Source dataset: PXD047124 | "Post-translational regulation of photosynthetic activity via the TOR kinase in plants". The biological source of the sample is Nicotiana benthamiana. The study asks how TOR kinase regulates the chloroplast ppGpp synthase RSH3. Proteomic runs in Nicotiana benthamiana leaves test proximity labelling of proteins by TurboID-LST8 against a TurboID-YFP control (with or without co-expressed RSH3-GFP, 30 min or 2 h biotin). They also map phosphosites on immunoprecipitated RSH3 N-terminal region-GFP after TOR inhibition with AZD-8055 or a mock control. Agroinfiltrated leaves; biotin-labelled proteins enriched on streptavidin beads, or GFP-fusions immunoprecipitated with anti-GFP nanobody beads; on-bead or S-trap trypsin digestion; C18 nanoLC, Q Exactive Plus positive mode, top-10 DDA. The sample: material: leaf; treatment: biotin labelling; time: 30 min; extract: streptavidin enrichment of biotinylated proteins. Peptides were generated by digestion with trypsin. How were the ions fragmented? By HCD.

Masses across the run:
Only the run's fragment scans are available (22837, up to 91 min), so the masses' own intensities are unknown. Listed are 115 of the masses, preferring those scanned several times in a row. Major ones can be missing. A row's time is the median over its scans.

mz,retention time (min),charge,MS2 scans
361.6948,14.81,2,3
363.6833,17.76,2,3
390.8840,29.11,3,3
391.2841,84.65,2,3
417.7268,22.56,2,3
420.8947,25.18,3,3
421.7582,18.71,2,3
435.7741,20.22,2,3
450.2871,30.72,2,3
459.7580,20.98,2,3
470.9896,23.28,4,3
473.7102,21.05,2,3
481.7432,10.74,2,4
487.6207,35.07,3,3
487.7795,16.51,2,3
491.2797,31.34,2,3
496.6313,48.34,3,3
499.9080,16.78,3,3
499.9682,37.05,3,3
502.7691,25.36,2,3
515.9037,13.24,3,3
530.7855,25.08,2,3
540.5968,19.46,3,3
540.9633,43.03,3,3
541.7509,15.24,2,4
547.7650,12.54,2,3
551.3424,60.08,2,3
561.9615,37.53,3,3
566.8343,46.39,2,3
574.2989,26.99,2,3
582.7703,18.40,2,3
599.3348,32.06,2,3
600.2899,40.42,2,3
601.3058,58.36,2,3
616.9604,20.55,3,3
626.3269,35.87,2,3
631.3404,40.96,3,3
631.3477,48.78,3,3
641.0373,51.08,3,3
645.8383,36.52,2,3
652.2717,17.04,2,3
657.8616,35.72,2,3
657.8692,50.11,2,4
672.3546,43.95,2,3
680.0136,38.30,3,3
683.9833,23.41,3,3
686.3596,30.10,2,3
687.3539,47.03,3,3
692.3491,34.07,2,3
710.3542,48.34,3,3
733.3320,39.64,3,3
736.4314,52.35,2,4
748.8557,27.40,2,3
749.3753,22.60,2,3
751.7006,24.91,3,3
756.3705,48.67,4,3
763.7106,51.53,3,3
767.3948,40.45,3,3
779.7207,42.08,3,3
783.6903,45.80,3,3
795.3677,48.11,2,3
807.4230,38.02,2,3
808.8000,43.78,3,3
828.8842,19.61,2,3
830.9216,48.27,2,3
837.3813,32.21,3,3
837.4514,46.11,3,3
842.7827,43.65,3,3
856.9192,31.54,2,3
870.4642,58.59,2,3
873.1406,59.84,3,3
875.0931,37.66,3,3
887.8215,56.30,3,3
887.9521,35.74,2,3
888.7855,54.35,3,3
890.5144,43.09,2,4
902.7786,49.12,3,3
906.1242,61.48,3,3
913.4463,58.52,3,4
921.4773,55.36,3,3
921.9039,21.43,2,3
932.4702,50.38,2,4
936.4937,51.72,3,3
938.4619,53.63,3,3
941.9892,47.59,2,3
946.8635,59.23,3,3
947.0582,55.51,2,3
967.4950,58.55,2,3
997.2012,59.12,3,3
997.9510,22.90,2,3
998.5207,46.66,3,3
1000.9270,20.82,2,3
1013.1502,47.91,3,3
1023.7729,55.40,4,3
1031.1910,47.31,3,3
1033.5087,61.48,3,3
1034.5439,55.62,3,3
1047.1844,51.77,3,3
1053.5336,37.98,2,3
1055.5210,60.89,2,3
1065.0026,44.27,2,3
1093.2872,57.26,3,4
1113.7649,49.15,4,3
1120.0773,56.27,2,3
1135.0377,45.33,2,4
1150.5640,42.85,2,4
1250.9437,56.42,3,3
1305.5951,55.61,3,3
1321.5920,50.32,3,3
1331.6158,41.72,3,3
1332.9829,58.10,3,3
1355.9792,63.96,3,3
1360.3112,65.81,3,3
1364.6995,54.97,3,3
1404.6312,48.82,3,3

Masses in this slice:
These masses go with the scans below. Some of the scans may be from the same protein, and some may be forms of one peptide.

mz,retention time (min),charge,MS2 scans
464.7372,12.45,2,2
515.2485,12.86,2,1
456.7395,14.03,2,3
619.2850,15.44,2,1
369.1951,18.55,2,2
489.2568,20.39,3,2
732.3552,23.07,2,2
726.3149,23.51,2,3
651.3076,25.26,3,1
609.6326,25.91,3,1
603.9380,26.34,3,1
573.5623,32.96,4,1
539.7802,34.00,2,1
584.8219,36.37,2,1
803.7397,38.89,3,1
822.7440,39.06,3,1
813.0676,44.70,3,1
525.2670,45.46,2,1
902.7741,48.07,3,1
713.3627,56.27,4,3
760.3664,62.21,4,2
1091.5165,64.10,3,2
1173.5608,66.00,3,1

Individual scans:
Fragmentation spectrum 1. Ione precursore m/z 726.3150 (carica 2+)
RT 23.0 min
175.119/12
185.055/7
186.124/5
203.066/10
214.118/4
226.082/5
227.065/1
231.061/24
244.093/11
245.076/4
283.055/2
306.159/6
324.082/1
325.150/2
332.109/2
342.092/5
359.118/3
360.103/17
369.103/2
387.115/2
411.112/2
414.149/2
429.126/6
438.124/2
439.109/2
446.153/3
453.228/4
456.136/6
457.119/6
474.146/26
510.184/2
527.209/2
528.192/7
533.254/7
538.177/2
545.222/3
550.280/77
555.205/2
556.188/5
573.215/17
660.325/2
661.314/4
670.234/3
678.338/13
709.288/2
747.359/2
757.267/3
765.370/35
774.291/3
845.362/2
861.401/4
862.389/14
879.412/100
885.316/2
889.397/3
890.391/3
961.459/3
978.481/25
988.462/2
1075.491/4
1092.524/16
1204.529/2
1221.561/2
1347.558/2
Peak identities:
ion	m/z
y1	175.119
y2	306.159
y3	453.228
y4	550.280
y5	678.338
y6	765.370
y7	879.412
y8	978.481
y9	1092.524
y10	1221.561
b2	231.061
b3	360.103
b4	474.146
b5	573.215
b7	774.291
y4-17	533.254
y5-17	661.314
y6-18	747.359
y7-18	861.401
y7-17	862.389
y8-17	961.459
y9-17	1075.491
y10-17	1204.529
b3-18	342.092
b4-18	456.136
b4-17	457.119
b5-18	555.205
b5-17	556.188
b6-17	670.234
b7-17	757.267
b8-17	885.316
a2	203.066
a3	332.109
a4	446.153
a5	545.222
internal NV-28	186.124
internal NV	214.118
internal EN-18	226.082
internal DE-18	227.065
internal EN	244.093
internal DE	245.076
internal DEN	359.118
Assignment: DDENVNSQPFMR 0.99
From: Ribulose bisphosphate carboxylase large chain (rbcL, Q3C1J4, Nicotiana sylvestris)

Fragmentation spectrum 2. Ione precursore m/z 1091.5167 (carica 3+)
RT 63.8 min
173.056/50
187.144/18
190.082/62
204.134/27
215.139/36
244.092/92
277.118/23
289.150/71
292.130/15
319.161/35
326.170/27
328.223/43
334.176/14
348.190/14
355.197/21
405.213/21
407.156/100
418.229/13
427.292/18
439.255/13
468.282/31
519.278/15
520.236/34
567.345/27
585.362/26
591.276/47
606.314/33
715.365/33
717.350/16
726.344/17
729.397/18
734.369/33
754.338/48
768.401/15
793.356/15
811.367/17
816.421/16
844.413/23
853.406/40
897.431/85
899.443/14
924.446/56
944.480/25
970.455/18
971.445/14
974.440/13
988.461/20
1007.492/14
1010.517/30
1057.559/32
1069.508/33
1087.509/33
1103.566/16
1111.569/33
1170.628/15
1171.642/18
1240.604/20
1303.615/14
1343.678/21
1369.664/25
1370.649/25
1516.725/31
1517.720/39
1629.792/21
Peak identities:
ion	m/z
y2	190.082
y3	289.150
b2	244.092
b3	407.156
b4	520.236
b5	591.276
b6	754.338
b7	853.406
b8	924.446
b9	1087.509
y2-17	173.056
a6	726.344
internal PLD	326.170
internal AYV	334.176
internal YIA	348.190
internal QYI	405.213
internal PLDL	439.255
internal PLDLFE	715.365
Assignment: DQYIAYVAYPLDLFEEGSVTNM[Oxidation]FTSIVGN 0.85
From: Ribulose bisphosphate carboxylase large chain (rbcL, Q3C1J4, Nicotiana sylvestris)

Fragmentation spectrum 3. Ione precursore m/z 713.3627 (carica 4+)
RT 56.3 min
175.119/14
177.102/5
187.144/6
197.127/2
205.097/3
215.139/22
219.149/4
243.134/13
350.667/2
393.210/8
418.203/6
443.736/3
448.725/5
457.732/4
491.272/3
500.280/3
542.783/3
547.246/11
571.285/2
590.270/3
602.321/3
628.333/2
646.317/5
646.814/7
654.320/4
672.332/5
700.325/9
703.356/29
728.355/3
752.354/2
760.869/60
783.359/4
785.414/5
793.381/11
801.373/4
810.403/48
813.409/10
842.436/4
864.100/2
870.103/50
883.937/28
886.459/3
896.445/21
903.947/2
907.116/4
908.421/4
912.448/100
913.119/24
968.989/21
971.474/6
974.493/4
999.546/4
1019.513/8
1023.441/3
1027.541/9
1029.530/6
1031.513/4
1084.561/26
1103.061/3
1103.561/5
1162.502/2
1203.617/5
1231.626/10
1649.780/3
Peak identities:
ion	m/z
y1	175.119
y3	418.203
y4	547.246
y5	646.317
y6	793.381
y8	1023.441
y9^2	590.270
y10^2	646.814
y11^2	703.356
y12^2	760.869
y13^2	810.403
y14^2	883.937
y15^2	912.448
y16^2	968.989
y17^2	1019.513
y22^3	870.103
y23^3	913.119
b2	243.134
b6	700.325
b6^2	350.667
b7	813.409
b8^2	457.732
b9	1027.541
b10	1084.561
b10^2	542.783
b11	1231.626
b18^2	1029.530
b19^2	1103.061
y9-17	1162.502
y12-17^2	752.354
b8-18	896.445
b8-18^2	448.725
a2	215.139
a6	672.332
a7	785.414
a9	999.546
internal GF-28	177.102
internal GF	205.097
b19^2 isotope	1103.561
Assignment: LEGERDITLGFVDLLRDDFVEQDR 0.99
From: Ribulose bisphosphate carboxylase large chain (rbcL, Q3C1J4, Nicotiana sylvestris)

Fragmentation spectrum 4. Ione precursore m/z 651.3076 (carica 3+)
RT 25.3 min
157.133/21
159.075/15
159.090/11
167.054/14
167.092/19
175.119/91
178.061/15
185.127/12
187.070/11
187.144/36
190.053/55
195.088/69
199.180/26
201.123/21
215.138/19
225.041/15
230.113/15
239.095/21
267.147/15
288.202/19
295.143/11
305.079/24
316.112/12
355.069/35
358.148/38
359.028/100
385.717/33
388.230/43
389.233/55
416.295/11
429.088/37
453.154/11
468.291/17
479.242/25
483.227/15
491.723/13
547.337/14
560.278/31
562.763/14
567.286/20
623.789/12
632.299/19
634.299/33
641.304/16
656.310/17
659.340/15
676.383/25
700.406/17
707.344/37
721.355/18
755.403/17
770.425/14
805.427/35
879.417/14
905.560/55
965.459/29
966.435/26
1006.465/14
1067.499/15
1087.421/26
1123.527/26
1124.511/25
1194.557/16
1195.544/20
Peak identities:
ion	m/z
y1	175.119
y3	416.295
y4	547.337
y5	676.383
y6	805.427
y7	965.459
y7^2	483.227
y9	1123.527
y10	1194.557
y15^2	879.417
y16^3	632.299
b2	195.088
b3	358.148
a2	167.092
internal TAG	230.113
Assignment: GHYLN[Deamidated]ATAGTC[Carbamidomethyl]EEMIKR 0.15 / GHYLNATAGTC[Carbamidomethyl]EEMIKR as its M+1 isotope 0.15
Deamidation and a 13C precursor both add about 1 Da.
From: Ribulose bisphosphate carboxylase large chain (rbcL, Q3C1J4, Nicotiana sylvestris), if the peptide is right

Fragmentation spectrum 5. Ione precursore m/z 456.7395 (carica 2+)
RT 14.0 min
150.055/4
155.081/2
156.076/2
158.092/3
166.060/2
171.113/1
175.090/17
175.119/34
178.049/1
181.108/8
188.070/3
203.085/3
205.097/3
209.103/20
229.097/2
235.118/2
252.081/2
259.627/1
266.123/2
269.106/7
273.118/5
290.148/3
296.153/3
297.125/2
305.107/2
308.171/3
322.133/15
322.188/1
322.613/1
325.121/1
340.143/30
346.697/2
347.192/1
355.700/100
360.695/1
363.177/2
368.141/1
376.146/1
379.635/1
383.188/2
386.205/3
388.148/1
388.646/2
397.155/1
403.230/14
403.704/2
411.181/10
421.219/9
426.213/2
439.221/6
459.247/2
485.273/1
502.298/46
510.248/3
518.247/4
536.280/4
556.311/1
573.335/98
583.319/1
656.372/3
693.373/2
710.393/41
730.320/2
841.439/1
Peak identities:
ion	m/z
y1	175.119
y2	290.148
y3	403.230
y4	502.298
y5	573.335
y6	710.393
y6^2	355.700
y7	841.439
y7^2	421.219
b2	203.085
b3	340.143
b4	411.181
b5	510.248
y1-17	158.092
y2-17	273.118
y3-17	386.205
y4-17	485.273
y5-17	556.311
y6-17	693.373
y6-18^2	346.697
b3-18	322.133
a2	175.090
a4	383.188
internal AV	171.113
internal HA-28	181.108
internal HA	209.103
internal MH	269.106
internal HAV	308.171
Assignment: AMHAVIDR 0.99
From: Ribulose bisphosphate carboxylase large chain (rbcL, Q3C1J4, Nicotiana sylvestris)

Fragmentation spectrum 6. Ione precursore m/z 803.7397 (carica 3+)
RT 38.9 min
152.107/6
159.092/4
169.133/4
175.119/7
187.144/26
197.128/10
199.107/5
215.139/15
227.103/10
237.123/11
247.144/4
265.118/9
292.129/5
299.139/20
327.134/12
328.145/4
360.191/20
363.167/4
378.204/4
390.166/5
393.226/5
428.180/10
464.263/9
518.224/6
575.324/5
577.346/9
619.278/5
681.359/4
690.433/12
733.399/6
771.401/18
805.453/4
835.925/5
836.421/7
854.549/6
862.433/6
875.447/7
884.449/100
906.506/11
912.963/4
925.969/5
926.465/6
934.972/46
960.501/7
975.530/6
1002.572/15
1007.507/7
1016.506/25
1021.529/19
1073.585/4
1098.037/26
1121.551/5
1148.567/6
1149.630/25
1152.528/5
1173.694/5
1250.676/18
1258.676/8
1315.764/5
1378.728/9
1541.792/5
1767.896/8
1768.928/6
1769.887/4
Peak identities:
ion	m/z
y1	175.119
y3	393.226
y4	464.263
y5	577.346
y6	690.433
y7	805.453
y8	906.506
y9	1021.529
y10	1149.630
y10^2	575.324
y11	1250.676
y12	1378.728
y13	1541.792
y13^2	771.401
y14^2	835.925
y15	1767.896
y15^2	884.449
y16^2	934.972
y17^2	1016.506
y18^2	1098.037
y19^2	1148.567
b2	215.139
b3	378.204
y12-17^2	681.359
y15-18^2	875.447
y16-18^2	925.969
y16-17^2	926.465
y17-18^2	1007.507
b2-18	197.128
b3-18	360.191
a2	187.144
internal TP	199.107
internal PE	227.103
internal TY-28	237.123
internal TY	265.118
internal YQ	292.129
internal YY-28	299.139
internal YY	327.134
internal PEY	390.166
internal TYY	428.180
internal PEYQ	518.224
y14^2 isotope	836.421
Assignment: LTYYTPEYQTKDTDILAAFR 0.99
From: Ribulose bisphosphate carboxylase large chain (rbcL, Q3C1J4, Nicotiana sylvestris)

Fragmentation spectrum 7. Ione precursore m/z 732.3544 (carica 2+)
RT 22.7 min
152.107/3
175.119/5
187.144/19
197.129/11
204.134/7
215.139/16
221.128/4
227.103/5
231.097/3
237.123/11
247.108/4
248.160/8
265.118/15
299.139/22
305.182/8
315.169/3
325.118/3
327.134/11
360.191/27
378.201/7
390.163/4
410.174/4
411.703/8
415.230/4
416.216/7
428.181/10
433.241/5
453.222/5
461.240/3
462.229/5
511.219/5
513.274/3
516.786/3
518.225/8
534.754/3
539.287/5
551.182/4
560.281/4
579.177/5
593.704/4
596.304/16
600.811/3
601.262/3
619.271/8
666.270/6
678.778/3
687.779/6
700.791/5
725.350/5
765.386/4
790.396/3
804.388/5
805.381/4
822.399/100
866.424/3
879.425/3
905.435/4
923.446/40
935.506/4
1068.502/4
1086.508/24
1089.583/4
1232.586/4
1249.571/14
Peak identities: nothing assigned
Assignment: not identified

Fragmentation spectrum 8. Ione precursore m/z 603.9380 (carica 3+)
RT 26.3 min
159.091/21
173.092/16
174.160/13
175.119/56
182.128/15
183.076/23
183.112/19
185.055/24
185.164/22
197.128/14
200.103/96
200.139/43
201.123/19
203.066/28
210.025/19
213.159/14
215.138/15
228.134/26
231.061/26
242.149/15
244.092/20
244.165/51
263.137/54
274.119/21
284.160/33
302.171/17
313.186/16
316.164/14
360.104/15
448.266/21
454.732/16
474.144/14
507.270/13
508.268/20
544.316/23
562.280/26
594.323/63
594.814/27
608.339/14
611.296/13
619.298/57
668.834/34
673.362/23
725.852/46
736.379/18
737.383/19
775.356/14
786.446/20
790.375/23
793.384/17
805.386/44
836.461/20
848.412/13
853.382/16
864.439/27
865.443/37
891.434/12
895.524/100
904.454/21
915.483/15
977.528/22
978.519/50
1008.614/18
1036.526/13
Compared with scan 1, this peptide measures about 358.18 Da heavier. Recurring here: scan 1's b2, b3, b4 and y1. Moved by the same mass: scan 1's y5 to 1036.526 (y7 here).
Peak identities:
ion	m/z
y1	175.119
y6^2	454.732
y7	1036.526
y8^2	562.280
y9^2	619.298
y10^2	668.834
y11^2	725.852
y12^2	790.375
b2	231.061
b3	360.104
b4	474.144
y6-17	891.434
a2	203.066
imm. W	159.091
Assignment: DDENVNSQPFM[Oxidation]RWR 0.99
From: Ribulose bisphosphate carboxylase large chain (rbcL, Q3C1J4, Nicotiana sylvestris)

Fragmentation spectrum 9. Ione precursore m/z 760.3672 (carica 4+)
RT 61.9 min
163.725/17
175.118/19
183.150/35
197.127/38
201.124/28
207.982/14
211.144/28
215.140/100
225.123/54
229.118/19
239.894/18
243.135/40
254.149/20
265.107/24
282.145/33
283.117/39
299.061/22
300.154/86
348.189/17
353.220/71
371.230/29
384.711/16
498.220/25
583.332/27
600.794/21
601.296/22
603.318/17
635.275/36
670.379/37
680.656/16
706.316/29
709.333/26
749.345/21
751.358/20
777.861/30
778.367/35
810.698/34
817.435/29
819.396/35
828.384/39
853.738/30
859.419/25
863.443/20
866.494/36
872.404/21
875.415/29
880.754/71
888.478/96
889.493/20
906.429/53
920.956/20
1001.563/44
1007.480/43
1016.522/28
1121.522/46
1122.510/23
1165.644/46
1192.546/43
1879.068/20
Peak identities:
ion	m/z
y1	175.118
y3	498.220
y4	635.275
y5	706.316
y6	819.396
y7	906.429
y8	1007.480
y9	1121.522
y10	1192.546
y13^2	749.345
y14^2	777.861
y15^2	828.384
y21^3	810.698
y23^3	880.754
b2	243.135
b3	300.154
b2-18	225.123
b3-18	282.145
a2	215.140
internal PI-28	183.150
internal VP	197.127
internal SL	201.124
internal PI	211.144
internal GVP	254.149
internal PIVM[Oxidation]HD	709.333
y14^2 isotope	778.367
Assignment: ELGVPIVM[Oxidation]HDYLTGGFTANTSLAHYC[Carbamidomethyl]R 0.99
From: Ribulose bisphosphate carboxylase large chain (rbcL, Q3C1J4, Nicotiana sylvestris)

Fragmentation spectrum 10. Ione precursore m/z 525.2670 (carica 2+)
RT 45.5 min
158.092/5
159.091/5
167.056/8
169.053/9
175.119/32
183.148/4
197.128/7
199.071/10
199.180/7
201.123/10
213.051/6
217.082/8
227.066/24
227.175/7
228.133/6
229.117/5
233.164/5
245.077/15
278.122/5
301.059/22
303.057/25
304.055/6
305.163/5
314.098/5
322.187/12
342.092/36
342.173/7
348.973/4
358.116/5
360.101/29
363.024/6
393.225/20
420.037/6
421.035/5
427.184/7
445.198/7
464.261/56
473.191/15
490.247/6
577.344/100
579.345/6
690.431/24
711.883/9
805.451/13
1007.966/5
Against scan 6, the neutral mass is about 1359.68 Da lighter. Shared peaks include that scan's y1, y3, y4, y5, y6 and y7.
Peak identities:
ion	m/z
y1	175.119
y2	322.187
y3	393.225
y4	464.261
y5	577.344
y6	690.431
y7	805.451
b2	245.077
b3	360.101
b4	473.191
y1-17	158.092
y2-17	305.163
b2-18	227.066
b3-18	342.092
a2	217.082
internal IL-28	199.180
internal DI-28	201.123
internal IL	227.175
internal DI	229.117
Assignment: [Formyl]-DTDILAAFR 0.85 / DT[Formyl]DILAAFR 0.05
These differ only in where the modification sits.
From: Ribulose bisphosphate carboxylase large chain (rbcL, Q3C1J4, Nicotiana sylvestris)

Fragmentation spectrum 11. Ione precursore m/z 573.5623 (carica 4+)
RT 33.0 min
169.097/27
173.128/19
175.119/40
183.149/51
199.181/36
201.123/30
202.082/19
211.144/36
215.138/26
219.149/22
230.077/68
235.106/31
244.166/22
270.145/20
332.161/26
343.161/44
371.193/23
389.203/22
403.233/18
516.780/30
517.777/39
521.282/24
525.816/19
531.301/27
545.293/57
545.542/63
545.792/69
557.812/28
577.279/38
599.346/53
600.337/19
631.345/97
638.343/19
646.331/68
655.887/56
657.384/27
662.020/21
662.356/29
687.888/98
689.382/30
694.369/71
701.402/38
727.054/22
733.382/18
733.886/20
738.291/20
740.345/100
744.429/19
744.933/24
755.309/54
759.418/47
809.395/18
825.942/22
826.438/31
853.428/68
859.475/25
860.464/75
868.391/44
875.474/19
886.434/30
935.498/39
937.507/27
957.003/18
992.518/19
Peak identities:
ion	m/z
y1	175.119
y3	403.233
y6	701.402
y8	935.498
y9^2	516.780
y10^2	545.293
y13^2	733.382
y14^2	825.942
y15^2	875.474
y16^2	957.003
y16^3	638.343
y17^2	992.518
y17^3	662.020
y18^3	694.369
b2	211.144
a2	183.149
internal PAY	332.161
y10^2 isotope	545.792
y17^3 isotope	662.356
y13^2 isotope	733.886
y14^2 isotope	826.438
Assignment: IPPAYVK[Carbamidomethyl]TFQGPPHGIQVER 0.85
From: Ribulose bisphosphate carboxylase large chain (rbcL, Q3C1J4, Nicotiana sylvestris)

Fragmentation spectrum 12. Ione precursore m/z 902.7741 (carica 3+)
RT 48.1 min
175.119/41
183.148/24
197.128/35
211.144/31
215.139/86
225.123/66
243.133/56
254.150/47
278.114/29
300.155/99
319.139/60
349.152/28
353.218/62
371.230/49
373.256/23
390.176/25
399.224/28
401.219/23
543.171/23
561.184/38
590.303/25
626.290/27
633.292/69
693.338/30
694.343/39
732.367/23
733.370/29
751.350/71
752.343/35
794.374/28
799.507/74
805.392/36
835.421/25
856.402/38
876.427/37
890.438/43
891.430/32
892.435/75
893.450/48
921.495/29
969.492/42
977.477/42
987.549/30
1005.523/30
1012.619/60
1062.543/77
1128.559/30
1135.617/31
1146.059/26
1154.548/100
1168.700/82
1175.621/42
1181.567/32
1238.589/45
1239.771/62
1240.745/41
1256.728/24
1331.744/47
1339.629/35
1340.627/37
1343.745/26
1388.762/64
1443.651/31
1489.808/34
Peak identities:
ion	m/z
y2	319.139
y3	390.176
y5	590.303
y7	805.392
y8	876.427
y9	977.477
y11	1181.567
y12	1238.589
y13	1339.629
y21^2	1154.548
b2	243.133
b3	300.155
b4	399.224
y21-17^2	1146.059
b2-18	225.123
a2	215.139
a4	371.230
internal GVP	254.150
internal PIVMHD	693.338
y13 isotope	1340.627
Assignment: ELGVPIVMHDYLTGGFTANTSLAHY 0.99
From: Ribulose bisphosphate carboxylase large chain (rbcL, Q3C1J4, Nicotiana sylvestris)

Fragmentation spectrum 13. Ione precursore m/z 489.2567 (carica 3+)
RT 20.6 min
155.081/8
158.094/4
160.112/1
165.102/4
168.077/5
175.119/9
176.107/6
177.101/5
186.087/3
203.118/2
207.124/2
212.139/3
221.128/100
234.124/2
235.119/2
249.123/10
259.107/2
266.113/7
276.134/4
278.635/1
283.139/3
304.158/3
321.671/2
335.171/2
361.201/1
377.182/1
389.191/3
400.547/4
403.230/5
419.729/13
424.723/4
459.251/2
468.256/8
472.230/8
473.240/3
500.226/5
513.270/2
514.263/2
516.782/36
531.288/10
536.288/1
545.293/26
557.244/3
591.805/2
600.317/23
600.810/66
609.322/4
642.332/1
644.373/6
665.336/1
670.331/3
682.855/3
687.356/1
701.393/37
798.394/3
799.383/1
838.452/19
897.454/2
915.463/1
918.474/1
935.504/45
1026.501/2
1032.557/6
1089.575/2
Compared with scan 11, the neutral mass is about 825.47 Da lighter. Recurring here: scan 11's y1, y3, y6, y8, y9^2 and y10^2.
Peak identities:
ion	m/z
y1	175.119
y2	304.158
y3	403.230
y4	531.288
y5	644.373
y6	701.393
y7	838.452
y7^2	419.729
y8	935.504
y8^2	468.256
y9	1032.557
y9^2	516.782
y10	1089.575
y10^2	545.293
y11^2	609.322
y12^2	682.855
b2	249.123
b3	377.182
y1-17	158.094
y4-17	514.263
y8-17	918.474
y8-18^2	459.251
y10-18^2	536.288
y11-18^2	600.317
y11-17^2	600.810
a2	221.128
internal GP	155.081
internal QG	186.087
internal PH-28	207.124
internal PH	235.119
internal FQ	276.134
internal QGP	283.139
internal GPPH	389.191
Assignment: TFQGPPHGIQVER 0.99
From: Ribulose bisphosphate carboxylase large chain (rbcL, Q3C1J4, Nicotiana sylvestris)

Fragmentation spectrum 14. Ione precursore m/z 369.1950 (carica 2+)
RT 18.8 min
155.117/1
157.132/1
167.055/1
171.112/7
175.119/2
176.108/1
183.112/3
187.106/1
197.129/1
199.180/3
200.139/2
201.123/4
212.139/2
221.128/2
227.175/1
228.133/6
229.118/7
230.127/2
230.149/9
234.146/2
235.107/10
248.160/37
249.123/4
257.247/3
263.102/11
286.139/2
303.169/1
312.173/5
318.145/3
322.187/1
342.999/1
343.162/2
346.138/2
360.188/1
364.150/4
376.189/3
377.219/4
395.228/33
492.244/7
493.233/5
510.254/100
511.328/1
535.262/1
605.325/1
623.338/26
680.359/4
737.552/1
Peak identities:
ion	m/z
y2	248.160
y3	395.228
y4	510.254
y5	623.338
y5^2	312.173
y6	680.359
b3	228.133
b4	343.162
y2-18	230.149
y3-18	377.219
y4-18	492.244
y4-17	493.233
y5-18	605.325
y5-18^2	303.169
a3	200.139
precursor-18^2	360.188
internal GL	171.112
internal LD-28	201.123
internal FT-28	221.128
internal LD	229.118
internal DF-28	235.107
internal FT	249.123
internal DF	263.102
internal GLD	286.139
internal DFT-18	346.138
internal DFT	364.150
internal LDF	376.189
Assignment: GGLDFTK 0.99
From: Ribulose bisphosphate carboxylase large chain (rbcL, Q3C1J4, Nicotiana sylvestris)

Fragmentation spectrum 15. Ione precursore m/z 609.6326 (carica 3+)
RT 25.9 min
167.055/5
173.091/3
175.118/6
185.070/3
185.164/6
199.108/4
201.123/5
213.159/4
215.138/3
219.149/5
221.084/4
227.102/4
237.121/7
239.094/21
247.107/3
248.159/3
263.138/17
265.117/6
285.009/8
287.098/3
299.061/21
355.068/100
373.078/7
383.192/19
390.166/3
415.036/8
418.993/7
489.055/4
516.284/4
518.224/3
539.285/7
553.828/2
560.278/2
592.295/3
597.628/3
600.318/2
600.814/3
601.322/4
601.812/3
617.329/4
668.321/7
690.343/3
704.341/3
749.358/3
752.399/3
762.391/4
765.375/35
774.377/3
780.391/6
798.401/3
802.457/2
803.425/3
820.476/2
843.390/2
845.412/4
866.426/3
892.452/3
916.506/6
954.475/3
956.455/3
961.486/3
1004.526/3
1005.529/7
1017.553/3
Peak identities:
ion	m/z
y2	248.159
y4	539.285
y5	668.321
y6	765.375
y6^2	383.192
y7	866.426
b6	798.401
b4-18	516.284
b5-18	617.329
b6-18	780.391
a2	265.117
internal PEY	390.166
internal PEYQ	518.224
Assignment: EYKLTYYTPEYQTK 0.90
From: Ribulose bisphosphate carboxylase large chain (rbcL, Q3C1J4, Nicotiana sylvestris)

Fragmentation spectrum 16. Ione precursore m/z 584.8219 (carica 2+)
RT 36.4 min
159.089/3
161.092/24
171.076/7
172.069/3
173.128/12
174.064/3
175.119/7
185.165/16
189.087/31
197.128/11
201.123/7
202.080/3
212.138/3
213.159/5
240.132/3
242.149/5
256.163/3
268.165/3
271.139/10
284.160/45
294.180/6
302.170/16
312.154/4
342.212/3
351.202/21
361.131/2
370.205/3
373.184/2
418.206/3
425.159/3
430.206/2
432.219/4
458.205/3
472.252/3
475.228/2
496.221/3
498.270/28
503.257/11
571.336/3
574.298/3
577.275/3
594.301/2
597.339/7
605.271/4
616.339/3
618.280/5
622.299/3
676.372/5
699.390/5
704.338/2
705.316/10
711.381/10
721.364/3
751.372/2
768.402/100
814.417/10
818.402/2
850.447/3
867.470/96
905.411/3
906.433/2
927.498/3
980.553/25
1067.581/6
Peak identities:
ion	m/z
y2	294.180
y3	351.202
y4	498.270
y5	597.339
y6	711.381
y7	768.402
y8	867.470
y9	980.553
y10	1067.581
b2	189.087
b3	302.170
y7-17	751.372
y8-17	850.447
b2-18	171.076
b3-18	284.160
a2	161.092
internal GN	172.069
internal SI-28	173.128
internal IV-28	185.165
internal SI	201.123
internal IV	213.159
internal VGN	271.139
internal VGNV	370.205
internal GNVF	418.206
Assignment: TSIVGNVFGFK 0.99
From: Ribulose bisphosphate carboxylase large chain (rbcL, Q3C1J4, Nicotiana sylvestris)

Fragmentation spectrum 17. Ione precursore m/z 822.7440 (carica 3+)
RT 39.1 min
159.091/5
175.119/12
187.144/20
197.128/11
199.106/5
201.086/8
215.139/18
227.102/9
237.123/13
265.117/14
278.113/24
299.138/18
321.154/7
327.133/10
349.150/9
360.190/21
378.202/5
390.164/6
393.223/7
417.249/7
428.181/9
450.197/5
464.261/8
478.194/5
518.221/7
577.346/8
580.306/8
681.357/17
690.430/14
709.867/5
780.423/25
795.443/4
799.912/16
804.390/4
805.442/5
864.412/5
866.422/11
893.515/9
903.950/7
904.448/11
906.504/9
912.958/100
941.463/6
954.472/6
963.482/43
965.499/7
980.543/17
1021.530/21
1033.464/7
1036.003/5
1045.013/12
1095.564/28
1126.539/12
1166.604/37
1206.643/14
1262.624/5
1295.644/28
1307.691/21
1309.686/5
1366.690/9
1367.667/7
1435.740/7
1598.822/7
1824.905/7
Compared with scan 6, this peptide measures about 57.01 Da heavier. Recurring here: scan 6's b3, y1, y3, y4, y5, y6, y8 and y9. Shifted by that mass, divided by the ion's charge: that scan's y10 to 1206.643, y11 to 1307.691, y12 to 1435.740, y13 to 1598.822, y13^2 to 799.912.
Peak identities:
ion	m/z
y1	175.119
y3	393.223
y4	464.261
y5	577.346
y6	690.430
y8	906.504
y9	1021.530
y10	1206.643
y11	1307.691
y12	1435.740
y13	1598.822
y13^2	799.912
y15	1824.905
y15^2	912.958
y16^2	963.482
y17^2	1045.013
y18^2	1126.539
b2	215.139
b3	378.202
y12-17^2	709.867
y15-18^2	903.950
y15-17^2	904.448
y16-18^2	954.472
y17-18^2	1036.003
b2-18	197.128
b3-18	360.190
a2	187.144
internal TP	199.106
internal PE	227.102
internal TY-28	237.123
internal TY	265.117
internal YY-28	299.138
internal YY	327.133
internal PEY	390.164
internal TYY	428.181
internal PEYQ	518.221
internal PEYQTK[Carbamidomethyl]	804.390
Assignment: LTYYTPEYQTK[Carbamidomethyl]DTDILAAFR 0.90
From: Ribulose bisphosphate carboxylase large chain (rbcL, Q3C1J4, Nicotiana sylvestris)

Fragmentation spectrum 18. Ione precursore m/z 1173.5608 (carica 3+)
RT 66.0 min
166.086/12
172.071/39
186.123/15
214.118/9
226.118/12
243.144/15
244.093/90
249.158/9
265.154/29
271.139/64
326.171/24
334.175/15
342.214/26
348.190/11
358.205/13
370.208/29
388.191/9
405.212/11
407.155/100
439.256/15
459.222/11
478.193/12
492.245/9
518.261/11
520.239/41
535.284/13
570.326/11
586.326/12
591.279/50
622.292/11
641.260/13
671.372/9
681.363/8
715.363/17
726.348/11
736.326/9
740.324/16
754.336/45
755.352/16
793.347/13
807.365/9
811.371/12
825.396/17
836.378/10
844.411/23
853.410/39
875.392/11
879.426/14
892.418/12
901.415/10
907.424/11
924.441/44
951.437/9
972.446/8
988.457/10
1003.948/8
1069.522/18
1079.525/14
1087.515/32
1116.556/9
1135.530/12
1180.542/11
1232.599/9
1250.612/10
Against scan 2, this peptide measures about 246.13 Da heavier. Shared peaks include scan 2's b2, b3, b4, b5, b6, b7, b8 and b9. Shifted by that mass: that scan's y3 to 535.284 (y5 here).
Peak identities:
ion	m/z
y1	166.086
y2	265.154
y5	535.284
b2	244.093
b3	407.155
b4	520.239
b5	591.279
b6	754.336
b7	853.410
b8	924.441
b9	1087.515
y5-17	518.261
b6-18	736.326
b7-17	836.378
b8-17	907.424
a4	492.245
a6	726.348
internal GN	172.071
internal NV-28	186.123
internal NV	214.118
internal VGN	271.139
internal PLD	326.171
internal AYV	334.175
internal YIA	348.190
internal VGNV	370.208
internal QYI	405.212
internal PLDL	439.256
internal PLDLF	586.326
internal PLDLFE	715.363
Assignment: DQYIAYVAYPLDLFEEGSVTNM[Oxidation]FTSIVGNVF 0.85
From: Ribulose bisphosphate carboxylase large chain (rbcL, Q3C1J4, Nicotiana sylvestris)

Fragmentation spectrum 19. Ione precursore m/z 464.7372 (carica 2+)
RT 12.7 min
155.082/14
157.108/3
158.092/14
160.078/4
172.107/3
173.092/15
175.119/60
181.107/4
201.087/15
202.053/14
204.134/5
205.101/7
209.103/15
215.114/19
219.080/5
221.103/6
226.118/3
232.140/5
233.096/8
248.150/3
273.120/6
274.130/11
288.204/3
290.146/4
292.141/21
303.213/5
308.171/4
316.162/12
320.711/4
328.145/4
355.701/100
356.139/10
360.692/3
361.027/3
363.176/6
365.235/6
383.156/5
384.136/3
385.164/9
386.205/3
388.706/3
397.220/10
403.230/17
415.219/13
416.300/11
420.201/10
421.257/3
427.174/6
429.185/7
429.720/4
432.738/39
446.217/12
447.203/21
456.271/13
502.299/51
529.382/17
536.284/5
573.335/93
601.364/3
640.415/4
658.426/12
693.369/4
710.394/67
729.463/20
Against scan 5, this peptide measures about 16.00 Da heavier. Shared peaks include that scan's y1, y2, y3, y4, y5, y6 and y6^2. Shifted by that mass: scan 5's b2 to 219.080, b3 to 356.139, b4 to 427.174.
Peak identities:
ion	m/z
y1	175.119
y2	290.146
y3	403.230
y4	502.299
y5	573.335
y6	710.394
y6^2	355.701
b2	219.080
b3	356.139
b4	427.174
y1-18	157.108
y1-17	158.092
y2-17	273.120
y3-17	386.205
y6-17	693.369
b2-64	155.082
b3-64	292.141
b4-64	363.176
a3	328.145
precursor-64^2	432.738
internal HA-28	181.107
internal HA	209.103
internal HAV	308.171
internal HAVI	421.257
Assignment: AM[Oxidation]HAVIDR 0.99
From: Ribulose bisphosphate carboxylase large chain (rbcL, Q3C1J4, Nicotiana sylvestris)

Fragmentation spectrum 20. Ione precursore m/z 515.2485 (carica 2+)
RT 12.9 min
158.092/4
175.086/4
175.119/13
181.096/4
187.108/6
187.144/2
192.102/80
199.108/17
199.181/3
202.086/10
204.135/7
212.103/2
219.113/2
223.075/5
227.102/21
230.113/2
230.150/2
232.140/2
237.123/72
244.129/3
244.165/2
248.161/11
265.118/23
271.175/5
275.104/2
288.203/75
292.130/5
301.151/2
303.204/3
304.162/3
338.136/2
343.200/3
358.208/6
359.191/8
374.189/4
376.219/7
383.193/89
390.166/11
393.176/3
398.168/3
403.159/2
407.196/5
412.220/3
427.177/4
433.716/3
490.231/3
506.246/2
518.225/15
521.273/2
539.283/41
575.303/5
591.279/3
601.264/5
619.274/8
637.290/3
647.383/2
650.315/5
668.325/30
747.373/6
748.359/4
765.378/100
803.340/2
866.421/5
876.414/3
Compared with scan 15, the neutral mass is about 797.39 Da lighter. Shared peaks include scan 15's y2, y4, y5, y6, y6^2 and y7.
Peak identities:
ion	m/z
y2	248.161
y3	376.219
y4	539.283
y5	668.325
y6	765.378
y6^2	383.193
y7	866.421
y7^2	433.716
b2	265.118
y2-18	230.150
y3-18	358.208
y3-17	359.191
y4-18	521.273
y5-18	650.315
y6-18	747.373
y6-18^2	374.189
a2	237.123
precursor-18^2	506.246
internal TP-18	181.096
internal TP	199.108
internal QT-18	212.103
internal PE	227.102
internal QT	230.113
internal YQ	292.130
internal PEY	390.166
internal YQT	393.176
internal PEYQ	518.225
internal PEYQT	619.274
Assignment: YTPEYQTK 0.99
From: Ribulose bisphosphate carboxylase large chain (rbcL, Q3C1J4, Nicotiana sylvestris)

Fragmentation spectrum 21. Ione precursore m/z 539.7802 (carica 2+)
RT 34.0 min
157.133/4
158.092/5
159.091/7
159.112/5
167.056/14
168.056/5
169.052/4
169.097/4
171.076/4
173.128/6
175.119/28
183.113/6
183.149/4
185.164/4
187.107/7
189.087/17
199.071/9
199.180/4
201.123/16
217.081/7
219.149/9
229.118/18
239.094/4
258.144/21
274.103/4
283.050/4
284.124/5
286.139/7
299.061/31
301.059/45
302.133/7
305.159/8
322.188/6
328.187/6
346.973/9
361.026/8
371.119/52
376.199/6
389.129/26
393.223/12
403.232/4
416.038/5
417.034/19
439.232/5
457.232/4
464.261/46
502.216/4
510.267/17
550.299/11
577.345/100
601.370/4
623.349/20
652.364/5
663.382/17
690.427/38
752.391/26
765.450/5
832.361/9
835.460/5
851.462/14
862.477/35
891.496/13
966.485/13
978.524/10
Compared with scan 10, this peptide measures about 29.03 Da heavier. Shared peaks include that scan's y1, y2, y3, y4, y5 and y6. Shifted by that mass: scan 10's b3 to 389.129, b4 to 502.216.
Peak identities:
ion	m/z
y1	175.119
y2	322.188
y3	393.223
y4	464.261
y5	577.345
y6	690.427
y7	862.477
b2	217.081
b3	389.129
b4	502.216
y1-17	158.092
y2-17	305.159
y3-17	376.199
b2-18	199.071
b3-18	371.119
a2	189.087
internal D[Carbamidomethyl]I-28	258.144
internal TD[Carbamidomethyl]	274.103
internal D[Carbamidomethyl]I	286.139
internal LAAF	403.232
Assignment: DTD[Carbamidomethyl]ILAAFR 0.75
From: Ribulose bisphosphate carboxylase large chain (rbcL, Q3C1J4, Nicotiana sylvestris), if the peptide is right

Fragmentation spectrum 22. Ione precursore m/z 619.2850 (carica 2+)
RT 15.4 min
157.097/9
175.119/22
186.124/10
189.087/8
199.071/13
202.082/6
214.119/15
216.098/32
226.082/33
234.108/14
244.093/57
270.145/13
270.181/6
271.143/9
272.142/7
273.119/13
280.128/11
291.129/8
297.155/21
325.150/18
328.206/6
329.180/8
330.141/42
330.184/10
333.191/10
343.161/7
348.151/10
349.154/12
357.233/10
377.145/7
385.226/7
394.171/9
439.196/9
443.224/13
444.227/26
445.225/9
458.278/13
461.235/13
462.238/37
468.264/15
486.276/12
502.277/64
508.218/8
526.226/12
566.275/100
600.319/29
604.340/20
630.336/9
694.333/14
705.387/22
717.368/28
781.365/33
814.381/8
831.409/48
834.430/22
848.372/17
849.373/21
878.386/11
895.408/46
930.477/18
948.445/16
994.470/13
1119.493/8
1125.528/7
Peak identities:
ion	m/z
y1	175.119
y4	566.275
y5	694.333
y6	781.365
y7	895.408
y8	994.470
b2	244.093
b3	343.161
y4-64	502.277
y5-64	630.336
y6-64	717.368
y7-64	831.409
y7-17	878.386
y8-64	930.477
b2-18	226.082
b3-18	325.150
b4-18	439.196
b5-18	526.226
a2	216.098
internal NSQ	330.141
Assignment: ENVNSQPFM[Oxidation]R 0.95
From: Ribulose bisphosphate carboxylase large chain (rbcL, Q3C1J4, Nicotiana sylvestris)

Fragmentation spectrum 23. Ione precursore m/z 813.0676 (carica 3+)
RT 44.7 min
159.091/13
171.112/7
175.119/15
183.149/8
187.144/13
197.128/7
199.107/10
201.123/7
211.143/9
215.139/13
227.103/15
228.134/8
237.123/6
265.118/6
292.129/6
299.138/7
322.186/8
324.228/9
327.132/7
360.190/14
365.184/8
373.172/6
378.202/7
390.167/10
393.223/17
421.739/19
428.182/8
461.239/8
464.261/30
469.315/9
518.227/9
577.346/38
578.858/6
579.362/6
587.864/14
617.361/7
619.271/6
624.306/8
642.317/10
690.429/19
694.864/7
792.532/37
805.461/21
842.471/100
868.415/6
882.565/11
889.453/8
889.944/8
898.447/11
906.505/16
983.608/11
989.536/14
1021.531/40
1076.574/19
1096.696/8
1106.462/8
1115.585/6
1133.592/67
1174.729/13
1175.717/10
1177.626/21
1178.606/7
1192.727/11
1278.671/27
Compared with scan 6, the neutral mass is about 27.98 Da heavier. The peaks in common include that scan's y1, y3, y4, y5, y6, y7, y8 and y9. Moved by the same mass, divided by the ion's charge: that scan's y10 to 1177.626, y11 to 1278.671, y15^2 to 898.447.
Peak identities:
ion	m/z
y1	175.119
y2	322.186
y3	393.223
y4	464.261
y5	577.346
y6	690.429
y7	805.461
y8	906.505
y9	1021.531
y10	1177.626
y11	1278.671
y15^2	898.447
b2	215.139
b3	378.202
b5	642.317
b7	868.415
y12-18^2	694.864
b2-18	197.128
b3-18	360.190
b5-18	624.306
a2	187.144
internal TK[Formyl]D	373.172
internal PEY	390.167
internal TYY	428.182
internal PEYQ	518.227
internal PEYQT	619.271
Assignment: LTYYTPEYQTK[Formyl]DTDILAAFR 0.90
From: Ribulose bisphosphate carboxylase large chain (rbcL, Q3C1J4, Nicotiana sylvestris)

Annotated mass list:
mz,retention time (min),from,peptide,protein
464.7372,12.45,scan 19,AM[Oxidation]HAVIDR,rbcL
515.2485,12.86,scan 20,YTPEYQTK,rbcL
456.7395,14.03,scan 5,AMHAVIDR,rbcL
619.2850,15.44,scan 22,ENVNSQPFM[Oxidation]R,rbcL
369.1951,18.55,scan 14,GGLDFTK,rbcL
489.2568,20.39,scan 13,TFQGPPHGIQVER,rbcL
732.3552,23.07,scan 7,unknown,-
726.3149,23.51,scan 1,DDENVNSQPFMR,rbcL
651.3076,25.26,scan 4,GHYLN[Deamidated]ATAGTC[Carbamidomethyl]EEMIKR (only a guess),"rbcL, if the peptide is right"
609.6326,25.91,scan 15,EYKLTYYTPEYQTK,rbcL
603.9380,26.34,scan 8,DDENVNSQPFM[Oxidation]RWR,rbcL
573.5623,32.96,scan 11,IPPAYVK[Carbamidomethyl]TFQGPPHGIQVER,rbcL
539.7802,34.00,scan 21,DTD[Carbamidomethyl]ILAAFR (uncertain),"rbcL, if the peptide is right"
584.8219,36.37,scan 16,TSIVGNVFGFK,rbcL
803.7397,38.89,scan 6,LTYYTPEYQTKDTDILAAFR,rbcL
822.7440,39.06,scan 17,LTYYTPEYQTK[Carbamidomethyl]DTDILAAFR,rbcL
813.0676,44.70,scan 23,LTYYTPEYQTK[Formyl]DTDILAAFR,rbcL
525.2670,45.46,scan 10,[Formyl]-DTDILAAFR (site uncertain),rbcL
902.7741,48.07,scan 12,ELGVPIVMHDYLTGGFTANTSLAHY,rbcL
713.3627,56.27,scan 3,LEGERDITLGFVDLLRDDFVEQDR,rbcL
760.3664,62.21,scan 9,ELGVPIVM[Oxidation]HDYLTGGFTANTSLAHYC[Carbamidomethyl]R,rbcL
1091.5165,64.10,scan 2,DQYIAYVAYPLDLFEEGSVTNM[Oxidation]FTSIVGN,rbcL
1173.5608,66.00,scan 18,DQYIAYVAYPLDLFEEGSVTNM[Oxidation]FTSIVGNVF,rbcL

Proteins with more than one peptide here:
- Scans 1, 2, 3, 5, 6, 8, 9, 10, 11, 12, 13, 14, 15, 16, 17, 18, 19, 20, 22 and 23: 17 peptides of Ribulose bisphosphate carboxylase large chain (rbcL, Q3C1J4, Nicotiana sylvestris). These scans cover residues 19-41, 95-128, 140-159, 195-215, 259-285, 296-303 and 335-358 of its 477 residues. Scans 4 and 21 may belong here too.